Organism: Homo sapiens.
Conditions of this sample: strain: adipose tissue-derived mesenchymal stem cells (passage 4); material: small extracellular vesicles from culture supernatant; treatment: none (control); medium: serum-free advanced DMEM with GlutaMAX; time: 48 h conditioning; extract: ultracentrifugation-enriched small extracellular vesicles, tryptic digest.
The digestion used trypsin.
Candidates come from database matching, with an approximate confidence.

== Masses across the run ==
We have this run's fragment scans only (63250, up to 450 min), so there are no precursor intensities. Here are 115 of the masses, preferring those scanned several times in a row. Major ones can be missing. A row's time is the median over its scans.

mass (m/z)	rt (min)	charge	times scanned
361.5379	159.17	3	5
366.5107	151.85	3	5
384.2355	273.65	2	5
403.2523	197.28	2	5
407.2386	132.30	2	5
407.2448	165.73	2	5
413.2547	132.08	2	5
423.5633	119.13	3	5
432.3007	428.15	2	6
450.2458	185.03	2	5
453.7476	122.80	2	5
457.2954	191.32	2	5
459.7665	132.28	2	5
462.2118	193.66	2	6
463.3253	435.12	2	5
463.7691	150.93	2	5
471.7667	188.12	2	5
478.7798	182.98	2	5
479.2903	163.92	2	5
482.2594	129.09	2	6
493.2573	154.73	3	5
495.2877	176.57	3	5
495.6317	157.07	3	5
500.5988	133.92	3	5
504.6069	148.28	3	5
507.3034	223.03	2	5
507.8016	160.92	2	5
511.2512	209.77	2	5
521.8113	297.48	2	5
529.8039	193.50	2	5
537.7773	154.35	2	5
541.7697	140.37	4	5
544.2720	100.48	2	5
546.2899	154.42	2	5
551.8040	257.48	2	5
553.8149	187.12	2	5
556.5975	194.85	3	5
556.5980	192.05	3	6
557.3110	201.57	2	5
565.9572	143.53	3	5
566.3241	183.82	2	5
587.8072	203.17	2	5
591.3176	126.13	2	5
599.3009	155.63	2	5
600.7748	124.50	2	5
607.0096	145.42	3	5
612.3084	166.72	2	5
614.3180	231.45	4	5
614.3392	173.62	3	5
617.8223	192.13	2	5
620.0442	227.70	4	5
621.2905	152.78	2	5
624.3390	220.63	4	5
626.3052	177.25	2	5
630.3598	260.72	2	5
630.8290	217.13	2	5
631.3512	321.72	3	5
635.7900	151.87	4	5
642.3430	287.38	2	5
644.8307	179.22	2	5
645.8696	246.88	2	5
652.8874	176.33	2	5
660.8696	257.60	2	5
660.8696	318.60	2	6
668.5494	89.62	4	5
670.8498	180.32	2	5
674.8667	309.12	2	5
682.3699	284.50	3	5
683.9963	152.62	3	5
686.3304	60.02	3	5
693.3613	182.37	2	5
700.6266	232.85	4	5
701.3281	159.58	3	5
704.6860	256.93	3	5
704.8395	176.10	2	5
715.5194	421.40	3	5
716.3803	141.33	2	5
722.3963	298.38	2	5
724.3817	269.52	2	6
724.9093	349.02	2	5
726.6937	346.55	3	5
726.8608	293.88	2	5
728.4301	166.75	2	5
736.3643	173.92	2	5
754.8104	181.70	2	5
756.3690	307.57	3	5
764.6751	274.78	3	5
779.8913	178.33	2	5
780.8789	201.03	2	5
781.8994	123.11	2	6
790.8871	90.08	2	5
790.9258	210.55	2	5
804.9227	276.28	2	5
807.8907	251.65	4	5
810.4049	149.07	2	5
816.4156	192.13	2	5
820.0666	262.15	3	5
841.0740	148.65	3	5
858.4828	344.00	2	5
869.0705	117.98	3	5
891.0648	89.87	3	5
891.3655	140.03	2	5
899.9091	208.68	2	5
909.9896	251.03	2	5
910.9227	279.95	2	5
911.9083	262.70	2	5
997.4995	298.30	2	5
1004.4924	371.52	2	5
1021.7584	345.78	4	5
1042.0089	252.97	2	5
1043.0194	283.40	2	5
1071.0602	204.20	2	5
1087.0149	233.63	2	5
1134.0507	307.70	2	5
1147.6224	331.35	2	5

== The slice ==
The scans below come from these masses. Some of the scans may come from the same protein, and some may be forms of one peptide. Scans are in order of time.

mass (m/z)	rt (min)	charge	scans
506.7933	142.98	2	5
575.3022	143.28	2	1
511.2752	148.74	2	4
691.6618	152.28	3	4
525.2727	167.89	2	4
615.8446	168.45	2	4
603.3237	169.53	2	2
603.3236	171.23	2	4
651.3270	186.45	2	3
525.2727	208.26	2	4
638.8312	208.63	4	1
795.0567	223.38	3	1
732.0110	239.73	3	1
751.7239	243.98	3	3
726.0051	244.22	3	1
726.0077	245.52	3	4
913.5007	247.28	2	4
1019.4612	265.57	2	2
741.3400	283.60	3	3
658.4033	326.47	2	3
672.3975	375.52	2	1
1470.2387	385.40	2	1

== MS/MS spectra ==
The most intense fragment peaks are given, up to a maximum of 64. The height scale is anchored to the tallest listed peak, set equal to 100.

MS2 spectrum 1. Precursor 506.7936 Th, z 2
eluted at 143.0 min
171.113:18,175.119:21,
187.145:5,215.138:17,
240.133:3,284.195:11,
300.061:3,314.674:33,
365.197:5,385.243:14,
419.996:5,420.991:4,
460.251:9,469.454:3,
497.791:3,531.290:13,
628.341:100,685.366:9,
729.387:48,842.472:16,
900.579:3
Potential peptides: {"VALTWTPPK": "60%", "VALPGVDVSR": "10%", "anything else": "30%"}
The fragments do not clearly separate these candidates.
Identified fragments, taking the likeliest candidate:
171.113 → b2
187.145 → internal LT-28
215.138 → internal LT
284.195 → b3
314.674 → y5^2
365.197 → y6^2
385.243 → b4
497.791 → precursor-18^2
628.341 → y5
729.387 → y6
842.472 → y7

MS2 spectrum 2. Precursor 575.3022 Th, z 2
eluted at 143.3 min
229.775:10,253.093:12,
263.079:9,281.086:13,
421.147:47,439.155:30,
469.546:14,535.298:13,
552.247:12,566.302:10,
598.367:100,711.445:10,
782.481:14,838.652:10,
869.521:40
Potential peptides: {"[Formyl]-DHSAIPVINR": "40%", "anything else": "60%"}
Identified fragments:
253.093 → a2
263.079 → b2-18
281.086 → b2
421.147 → b4-18
439.155 → b4
552.247 → b5
566.302 → precursor-18^2
598.367 → y5
711.445 → y6
782.481 → y7
869.521 → y8

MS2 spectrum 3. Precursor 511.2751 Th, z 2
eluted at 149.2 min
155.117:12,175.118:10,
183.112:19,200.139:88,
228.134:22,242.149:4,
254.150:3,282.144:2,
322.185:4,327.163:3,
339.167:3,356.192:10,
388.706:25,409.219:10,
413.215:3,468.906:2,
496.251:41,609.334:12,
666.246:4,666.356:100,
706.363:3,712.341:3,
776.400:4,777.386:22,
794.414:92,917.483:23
Potential peptides: {"NLQGISSFR": "99%"}
Identified fragments:
175.118 → y1
200.139 → a2
228.134 → b2
242.149 → internal LQ
322.185 → y2
339.167 → b3-17
356.192 → b3
388.706 → y7-18^2
409.219 → y3
413.215 → b4
496.251 → y4
609.334 → y5
666.356 → y6
776.400 → y7-18
777.386 → y7-17
794.414 → y7

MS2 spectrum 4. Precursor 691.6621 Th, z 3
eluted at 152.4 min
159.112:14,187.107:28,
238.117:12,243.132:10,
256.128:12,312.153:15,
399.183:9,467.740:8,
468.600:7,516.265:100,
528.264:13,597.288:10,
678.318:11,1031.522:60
Potential peptides: {"NAMAKTFYDSSFPTEHVK": "60%", "anything else": "40%"}
Identified fragments:
516.265 → b5
1031.522 → y9

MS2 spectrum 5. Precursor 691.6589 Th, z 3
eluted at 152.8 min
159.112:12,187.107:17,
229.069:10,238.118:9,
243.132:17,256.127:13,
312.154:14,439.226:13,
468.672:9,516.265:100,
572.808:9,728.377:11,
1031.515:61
Potential peptides: {"NAMAKTFYDSSFPTEHVK": "60%", "anything else": "40%"}
Identified fragments:
516.265 → b5
1031.515 → y9

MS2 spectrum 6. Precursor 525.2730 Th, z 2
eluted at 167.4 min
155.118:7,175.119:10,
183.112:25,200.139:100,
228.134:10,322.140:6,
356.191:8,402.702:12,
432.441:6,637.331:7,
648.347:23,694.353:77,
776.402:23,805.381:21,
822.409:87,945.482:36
Potential peptides: {"NLQGIS[Formyl]SFR": "45%", "NLQGISS[Formyl]FR": "45%"}
Too few site-determining ions to place the modification firmly.
Identified fragments, taking the likeliest candidate:
175.119 → y1
200.139 → a2
228.134 → b2
356.191 → b3
402.702 → y7-18^2
637.331 → y5
694.353 → y6
805.381 → y7-17
822.409 → y7

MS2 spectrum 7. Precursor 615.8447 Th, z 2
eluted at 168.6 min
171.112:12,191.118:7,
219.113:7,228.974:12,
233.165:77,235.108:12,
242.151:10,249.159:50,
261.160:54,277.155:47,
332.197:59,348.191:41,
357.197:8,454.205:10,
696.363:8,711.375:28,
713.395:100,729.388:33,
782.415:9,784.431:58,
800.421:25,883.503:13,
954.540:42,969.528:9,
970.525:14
Potential peptides: unknown

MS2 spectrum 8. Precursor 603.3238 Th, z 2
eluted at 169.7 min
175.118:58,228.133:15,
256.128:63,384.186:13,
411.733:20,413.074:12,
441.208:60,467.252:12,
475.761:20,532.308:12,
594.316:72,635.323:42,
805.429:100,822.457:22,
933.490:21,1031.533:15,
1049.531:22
Potential peptides: {"[Formyl]-NLQGISSFRR": "90%"}
Identified fragments:
175.118 → y1
228.133 → a2
256.128 → b2
384.186 → b3
411.733 → y7^2
441.208 → b4
467.252 → y8-17^2
475.761 → y8^2
532.308 → y9^2
594.316 → precursor-18^2
635.323 → y5-17
805.429 → y7-17
822.457 → y7
933.490 → y8-17
1031.533 → b9

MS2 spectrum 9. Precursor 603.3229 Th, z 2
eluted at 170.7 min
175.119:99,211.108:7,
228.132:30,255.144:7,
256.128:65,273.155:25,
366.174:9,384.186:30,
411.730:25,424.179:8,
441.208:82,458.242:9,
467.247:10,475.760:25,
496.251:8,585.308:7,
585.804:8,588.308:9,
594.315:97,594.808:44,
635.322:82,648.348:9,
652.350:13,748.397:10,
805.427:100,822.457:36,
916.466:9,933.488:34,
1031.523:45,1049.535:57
Same precursor as scan 8. Recurring here: that scan's b2, b3, b4, b9, y1, y7, y7^2 and y8^2.
Potential peptides: {"[Formyl]-NLQGISSFRR": "90%"}
Identified fragments:
175.119 → y1
228.132 → a2
256.128 → b2
366.174 → b3-18
384.186 → b3
411.730 → y7^2
424.179 → b4-17
441.208 → b4
467.247 → y8-17^2
475.760 → y8^2
594.315 → precursor-18^2
594.808 → precursor-17^2
635.322 → y5-17
652.350 → y5
805.427 → y7-17
822.457 → y7
933.488 → y8-17
1031.523 → b9

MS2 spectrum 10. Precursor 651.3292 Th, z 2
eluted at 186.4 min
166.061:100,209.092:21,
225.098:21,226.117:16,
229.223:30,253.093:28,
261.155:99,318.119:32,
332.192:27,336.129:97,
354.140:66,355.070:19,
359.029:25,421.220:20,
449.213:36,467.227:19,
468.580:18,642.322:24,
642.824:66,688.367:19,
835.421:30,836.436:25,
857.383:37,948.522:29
Potential peptides: {"[Formyl]-HSTIFENLANK": "90%"}
Identified fragments:
166.061 → b1
225.098 → a2
253.093 → b2
261.155 → y2
332.192 → y3
336.129 → b3-18
354.140 → b3
449.213 → b4-18
467.227 → b4
642.322 → precursor-18^2
642.824 → precursor-17^2
688.367 → y6
835.421 → y7
857.383 → b7
948.522 → y8

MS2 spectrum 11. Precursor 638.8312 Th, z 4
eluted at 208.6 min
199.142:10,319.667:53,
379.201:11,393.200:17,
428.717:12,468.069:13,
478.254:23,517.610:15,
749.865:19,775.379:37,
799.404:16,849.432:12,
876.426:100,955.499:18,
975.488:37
Potential peptides: {"S[Formyl]KGTVHFAVVITDGHVTGSPC[Carbamidomethyl]GGIK": "15%", "[Formyl]-SKGTVHFAVVITDGHVTGSPC[Carbamidomethyl]GGIK": "10%", "SKGT[Formyl]VHFAVVITDGHVTGSPC[Carbamidomethyl]GGIK": "10%", "anything else": "65%"}
Too few site-determining ions to place the modification firmly.
Identified fragments, taking the likeliest candidate:
319.667 → b6^2
393.200 → b7^2
428.717 → b8^2
478.254 → b9^2
749.865 → y15^2
775.379 → y8
799.404 → y16^2
876.426 → y9
955.499 → b9
975.488 → y10

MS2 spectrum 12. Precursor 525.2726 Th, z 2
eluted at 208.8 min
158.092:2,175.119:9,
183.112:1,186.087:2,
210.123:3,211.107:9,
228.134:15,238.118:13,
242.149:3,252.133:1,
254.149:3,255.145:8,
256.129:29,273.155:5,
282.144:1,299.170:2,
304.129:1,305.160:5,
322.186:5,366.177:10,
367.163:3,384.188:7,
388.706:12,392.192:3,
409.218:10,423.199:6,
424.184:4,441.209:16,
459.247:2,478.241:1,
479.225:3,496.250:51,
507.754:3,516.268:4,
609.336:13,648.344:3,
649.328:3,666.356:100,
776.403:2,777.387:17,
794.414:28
Compared with scan 3, this peptide measures about 28.00 Da heavier. The peaks in common include scan 3's y1, y2, y3, y4, y5, y6 and y7. Shifted by that mass: scan 3's b2 to 256.129, b3 to 384.188, b4 to 441.209.
Potential peptides: {"[Formyl]-NLQGISSFR": "85%", "anything else": "15%"}
Identified fragments:
158.092 → y1-17
175.119 → y1
186.087 → internal QG
228.134 → a2
238.118 → b2-18
242.149 → internal LQ
256.129 → b2
299.170 → internal LQG
305.160 → y2-17
322.186 → y2
366.177 → b3-18
367.163 → b3-17
384.188 → b3
388.706 → y7-18^2
392.192 → y3-17
409.218 → y3
423.199 → b4-18
424.184 → b4-17
441.209 → b4
478.241 → y4-18
479.225 → y4-17
496.250 → y4
516.268 → precursor-18^2
609.336 → y5
648.344 → y6-18
649.328 → y6-17
666.356 → y6
776.403 → y7-18
777.387 → y7-17
794.414 → y7

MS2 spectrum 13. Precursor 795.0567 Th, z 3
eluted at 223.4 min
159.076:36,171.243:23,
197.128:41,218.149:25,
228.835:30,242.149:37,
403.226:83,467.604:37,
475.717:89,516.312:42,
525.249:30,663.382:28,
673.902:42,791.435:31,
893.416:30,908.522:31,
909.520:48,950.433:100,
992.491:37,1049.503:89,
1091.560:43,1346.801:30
Potential peptides: unidentified

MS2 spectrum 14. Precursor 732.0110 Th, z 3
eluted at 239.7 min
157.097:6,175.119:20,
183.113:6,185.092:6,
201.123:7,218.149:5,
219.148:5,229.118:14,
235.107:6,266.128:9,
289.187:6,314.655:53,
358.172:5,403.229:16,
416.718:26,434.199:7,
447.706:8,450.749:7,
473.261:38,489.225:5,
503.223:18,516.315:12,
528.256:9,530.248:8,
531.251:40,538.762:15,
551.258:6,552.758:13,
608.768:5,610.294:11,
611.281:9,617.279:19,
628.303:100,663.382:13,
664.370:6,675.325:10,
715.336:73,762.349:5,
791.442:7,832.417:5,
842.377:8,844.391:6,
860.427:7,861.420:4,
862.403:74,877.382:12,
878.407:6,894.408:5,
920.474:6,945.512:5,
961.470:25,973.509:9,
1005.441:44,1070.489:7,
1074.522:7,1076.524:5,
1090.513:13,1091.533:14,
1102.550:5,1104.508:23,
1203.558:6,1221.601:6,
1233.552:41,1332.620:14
Potential peptides: {"YGGLHFSDQVEVFSPPGSDR": "99%"}
Identified fragments:
157.097 → internal SP-28
175.119 → y1
185.092 → internal SP
201.123 → internal VE-28
229.118 → internal VE
235.107 → internal FS
266.128 → y5^2
314.655 → y6^2
358.172 → y7^2
434.199 → y4
503.223 → b9^2
528.256 → b5
531.251 → y5
552.758 → b10^2
608.768 → b11-17^2
610.294 → y6-18
611.281 → y6-17
617.279 → b11^2
628.303 → y6
675.325 → b6
715.336 → y7
762.349 → b7
844.391 → y8-18
862.403 → y8
877.382 → b8
961.470 → y9
1005.441 → b9
1090.513 → y10
1104.508 → b10
1233.552 → b11
1332.620 → b12

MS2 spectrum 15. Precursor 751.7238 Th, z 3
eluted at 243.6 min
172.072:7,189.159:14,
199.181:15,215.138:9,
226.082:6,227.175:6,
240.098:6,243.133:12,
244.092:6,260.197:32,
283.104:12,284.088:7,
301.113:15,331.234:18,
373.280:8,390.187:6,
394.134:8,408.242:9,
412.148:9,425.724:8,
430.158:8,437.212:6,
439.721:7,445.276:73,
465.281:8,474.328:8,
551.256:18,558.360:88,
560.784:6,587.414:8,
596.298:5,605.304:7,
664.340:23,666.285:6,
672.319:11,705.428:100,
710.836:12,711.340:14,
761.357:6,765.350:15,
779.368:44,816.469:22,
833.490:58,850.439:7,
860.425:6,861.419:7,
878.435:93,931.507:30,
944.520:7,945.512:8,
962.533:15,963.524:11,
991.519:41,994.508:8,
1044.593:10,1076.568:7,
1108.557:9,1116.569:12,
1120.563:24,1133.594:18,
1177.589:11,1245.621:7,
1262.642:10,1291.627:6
Potential peptides: {"TLLDIDNTRM[Oxidation]TLD[Carbamidomethyl]DFRIK": "20%", "TLLDIDNTRM[Oxidation]TLDD[Carbamidomethyl]FRIK": "20%", "anything else": "60%"}
Too few site-determining ions to place the modification firmly.
Identified fragments, taking the likeliest candidate:
215.138 → b2
260.197 → y2
425.724 → y6^2
850.439 → y6
945.512 → y7-18
963.524 → y7

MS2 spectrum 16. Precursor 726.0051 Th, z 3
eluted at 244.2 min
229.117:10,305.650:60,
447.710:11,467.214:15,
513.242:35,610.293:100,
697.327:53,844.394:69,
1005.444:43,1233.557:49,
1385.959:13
Potential peptides: {"YGGLHFSDQVEVFSPPGSD[Dehydrated]R": "30%", "YGGLHFSDQVEVFSPPGS[Dehydrated]DR": "5%", "anything else": "65%"}
Too few site-determining ions to place the modification firmly.
Identified fragments, taking the likeliest candidate:
229.117 → internal VE
305.650 → y6^2
513.242 → y5
610.293 → y6
697.327 → y7
844.394 → y8
1005.444 → b9
1233.557 → b11

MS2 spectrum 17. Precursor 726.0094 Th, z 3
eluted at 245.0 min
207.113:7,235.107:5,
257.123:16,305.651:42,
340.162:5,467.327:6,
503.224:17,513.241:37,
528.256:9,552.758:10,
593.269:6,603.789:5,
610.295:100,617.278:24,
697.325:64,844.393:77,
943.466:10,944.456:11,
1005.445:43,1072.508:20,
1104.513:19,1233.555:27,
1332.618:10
Potential peptides: {"YGGLHFSDQVEVFSPPGSD[Dehydrated]R": "30%", "YGGLHFSDQVEVFSPPGS[Dehydrated]DR": "5%", "anything else": "65%"}
Too few site-determining ions to place the modification firmly.
Identified fragments, taking the likeliest candidate:
207.113 → internal FS-28
235.107 → internal FS
257.123 → y5^2
305.651 → y6^2
340.162 → y7-18^2
503.224 → b9^2
513.241 → y5
528.256 → b5
552.758 → b10^2
593.269 → y6-17
610.295 → y6
617.278 → b11^2
697.325 → y7
844.393 → y8
943.466 → y9
1005.445 → b9
1072.508 → y10
1104.513 → b10
1233.555 → b11
1332.618 → b12

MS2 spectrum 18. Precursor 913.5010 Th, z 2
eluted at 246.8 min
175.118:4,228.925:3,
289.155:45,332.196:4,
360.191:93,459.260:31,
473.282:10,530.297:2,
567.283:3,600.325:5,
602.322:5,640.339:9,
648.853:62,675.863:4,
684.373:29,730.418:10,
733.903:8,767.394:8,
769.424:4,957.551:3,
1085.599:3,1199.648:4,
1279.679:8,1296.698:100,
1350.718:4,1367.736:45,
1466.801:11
Potential peptides: {"[Formyl]-LFAVAPNQNLKEQGLR": "85%", "anything else": "15%"}
Identified fragments:
175.118 → y1
289.155 → b2
332.196 → a3
360.191 → b3
459.260 → b4
473.282 → y4
530.297 → b5
567.283 → internal PNQNL
600.325 → y10^2
602.322 → y5
640.339 → y11-17^2
648.853 → y11^2
675.863 → y12-17^2
684.373 → y12^2
730.418 → y6
733.903 → y13^2
769.424 → y14^2
957.551 → y8
1085.599 → y9
1199.648 → y10
1279.679 → y11-17
1296.698 → y11
1350.718 → y12-17
1367.736 → y12
1466.801 → y13

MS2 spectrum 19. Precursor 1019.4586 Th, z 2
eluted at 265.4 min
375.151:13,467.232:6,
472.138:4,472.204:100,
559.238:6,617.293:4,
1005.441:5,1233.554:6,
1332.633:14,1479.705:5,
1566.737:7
Relative to scan 14, the neutral mass is about 156.11 Da lighter. The peaks in common include that scan's b9, b11, b11^2 and b12. Shifted by that mass: scan 14's y5 to 375.151 (y4 here), y6 to 472.204 (y5 here), y7 to 559.238 (y6 here).
Potential peptides: {"YGGLHFSDQVEVFSPPGSD": "90%"}
Identified fragments:
375.151 → y4
472.204 → y5
559.238 → y6
617.293 → b11^2
1005.441 → b9
1233.554 → b11
1332.633 → b12
1479.705 → b13
1566.737 → b14

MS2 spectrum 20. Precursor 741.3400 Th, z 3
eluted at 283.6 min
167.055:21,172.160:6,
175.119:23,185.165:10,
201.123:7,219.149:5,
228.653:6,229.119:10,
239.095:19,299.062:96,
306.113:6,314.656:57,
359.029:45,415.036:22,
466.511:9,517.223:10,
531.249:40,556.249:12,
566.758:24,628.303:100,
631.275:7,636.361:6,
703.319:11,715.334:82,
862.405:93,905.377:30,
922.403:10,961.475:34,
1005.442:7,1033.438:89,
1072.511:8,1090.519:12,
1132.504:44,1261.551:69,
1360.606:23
Relative to scan 14, the neutral mass is about 27.99 Da heavier. Recurring here: that scan's y1, y5, y6, y6^2, y7, y8, y9 and y10. Shifted by that mass, divided by the ion's charge: scan 14's b5 to 556.249, b6 to 703.319, b8 to 905.377, b9 to 1033.438, b9^2 to 517.223.
Potential peptides: {"[Formyl]-YGGLHFSDQVEVFSPPGSDR": "60%", "anything else": "40%"}
Identified fragments:
175.119 → y1
201.123 → internal VE-28
229.119 → internal VE
306.113 → b3
314.656 → y6^2
517.223 → b9^2
531.249 → y5
556.249 → b5
566.758 → b10^2
628.303 → y6
631.275 → b11^2
703.319 → b6
715.334 → y7
862.405 → y8
905.377 → b8
961.475 → y9
1005.442 → a9
1033.438 → b9
1072.511 → y10-18
1090.519 → y10
1132.504 → b10
1261.551 → b11
1360.606 → b12

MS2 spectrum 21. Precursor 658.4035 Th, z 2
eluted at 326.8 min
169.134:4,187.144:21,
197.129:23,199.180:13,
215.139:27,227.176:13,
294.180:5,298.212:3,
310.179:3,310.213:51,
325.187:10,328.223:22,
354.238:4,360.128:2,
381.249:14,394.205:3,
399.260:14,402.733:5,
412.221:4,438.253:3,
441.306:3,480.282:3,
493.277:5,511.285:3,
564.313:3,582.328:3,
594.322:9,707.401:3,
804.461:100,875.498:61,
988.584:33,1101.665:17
Potential peptides: {"LTLLAPLNSVFK": "99%"}
Identified fragments:
187.144 → a2
197.129 → b2-18
199.180 → internal LL-28
215.139 → b2
227.176 → internal LL
294.180 → y2
298.212 → internal LLA
310.213 → b3-18
325.187 → internal PLN
328.223 → b3
399.260 → internal TLLA
402.733 → y7^2
412.221 → internal PLNS
438.253 → y8^2
441.306 → b4
480.282 → y4
511.285 → internal PLNSV
594.322 → y5
707.401 → y6
804.461 → y7
875.498 → y8
988.584 → y9
1101.665 → y10

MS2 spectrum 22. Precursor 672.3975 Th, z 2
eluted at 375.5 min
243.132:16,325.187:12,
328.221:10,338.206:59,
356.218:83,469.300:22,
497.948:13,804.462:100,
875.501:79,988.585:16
Potential peptides: {"[Formyl]-LTLLAPLNSVFK": "40%", "anything else": "60%"}
Identified fragments:
243.132 → b2
325.187 → internal PLN
328.221 → a3
338.206 → b3-18
356.218 → b3
469.300 → b4
804.462 → y7
875.501 → y8
988.585 → y9

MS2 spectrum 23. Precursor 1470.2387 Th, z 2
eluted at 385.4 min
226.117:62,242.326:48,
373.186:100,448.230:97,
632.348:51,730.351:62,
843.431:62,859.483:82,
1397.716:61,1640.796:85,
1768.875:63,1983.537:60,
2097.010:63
Potential peptides: {"[Gln->pyro-Glu]-QFVPQFISQLQNEFYLDQVALSWR": "90%"}
Identified fragments:
226.117 → internal PQ
373.186 → internal PQF
448.230 → y3
632.348 → y5
730.351 → b6
843.431 → b7
859.483 → y7
1397.716 → y11
1640.796 → y13
1768.875 → y14
2097.010 → y17

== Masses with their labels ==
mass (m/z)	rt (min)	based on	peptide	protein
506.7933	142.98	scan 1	VALTWTPPK (uncertain)	MYBPC1, if the peptide is right
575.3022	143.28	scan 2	[Formyl]-DHSAIPVINR (only a guess)	ANPEP, if the peptide is right
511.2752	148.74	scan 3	NLQGISSFR	COL6A2
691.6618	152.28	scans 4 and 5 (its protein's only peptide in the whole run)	NAMAKTFYDSSFPTEHVK (uncertain)	CCDC73, if the peptide is right (rests on one peptide)
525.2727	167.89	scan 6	NLQGIS[Formyl]SFR (site uncertain)	COL6A2
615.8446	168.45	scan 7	unknown	-
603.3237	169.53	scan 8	[Formyl]-NLQGISSFRR	COL6A2
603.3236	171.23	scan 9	[Formyl]-NLQGISSFRR	COL6A2
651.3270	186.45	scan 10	[Formyl]-HSTIFENLANK	TF
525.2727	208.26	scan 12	[Formyl]-NLQGISSFR	COL6A2
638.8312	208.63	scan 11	S[Formyl]KGTVHFAVVITDGHVTGSPC[Carbamidomethyl]GGIK (only a guess)	COL6A2, if the peptide is right
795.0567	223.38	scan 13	unknown	-
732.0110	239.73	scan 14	YGGLHFSDQVEVFSPPGSDR	COL6A2
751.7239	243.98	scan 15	TLLDIDNTRM[Oxidation]TLD[Carbamidomethyl]DFRIK (only a guess)	KRT9 (or a close relative), a contaminant, if the peptide is right
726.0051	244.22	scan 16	YGGLHFSDQVEVFSPPGSD[Dehydrated]R (only a guess)	COL6A2, if the peptide is right
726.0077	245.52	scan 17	YGGLHFSDQVEVFSPPGSD[Dehydrated]R (only a guess)	COL6A2, if the peptide is right
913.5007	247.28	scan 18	[Formyl]-LFAVAPNQNLKEQGLR	COL6A2
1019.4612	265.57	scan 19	YGGLHFSDQVEVFSPPGSD	COL6A2
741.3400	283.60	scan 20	[Formyl]-YGGLHFSDQVEVFSPPGSDR (uncertain)	COL6A2, if the peptide is right
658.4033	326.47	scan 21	LTLLAPLNSVFK	TGFBI
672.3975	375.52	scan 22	[Formyl]-LTLLAPLNSVFK (only a guess)	TGFBI, if the peptide is right
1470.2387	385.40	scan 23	[Gln->pyro-Glu]-QFVPQFISQLQNEFYLDQVALSWR	COL6A2

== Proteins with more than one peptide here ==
- Scans 3, 6, 8, 9, 12, 14, 18, 19 and 23: 6 peptides of Collagen alpha-2(VI) chain (COL6A2, P12110). These scans cover residues 72-115, 121-130 and 187-202 of its 1019 residues. Scans 11, 16, 17 and 20 may belong here too.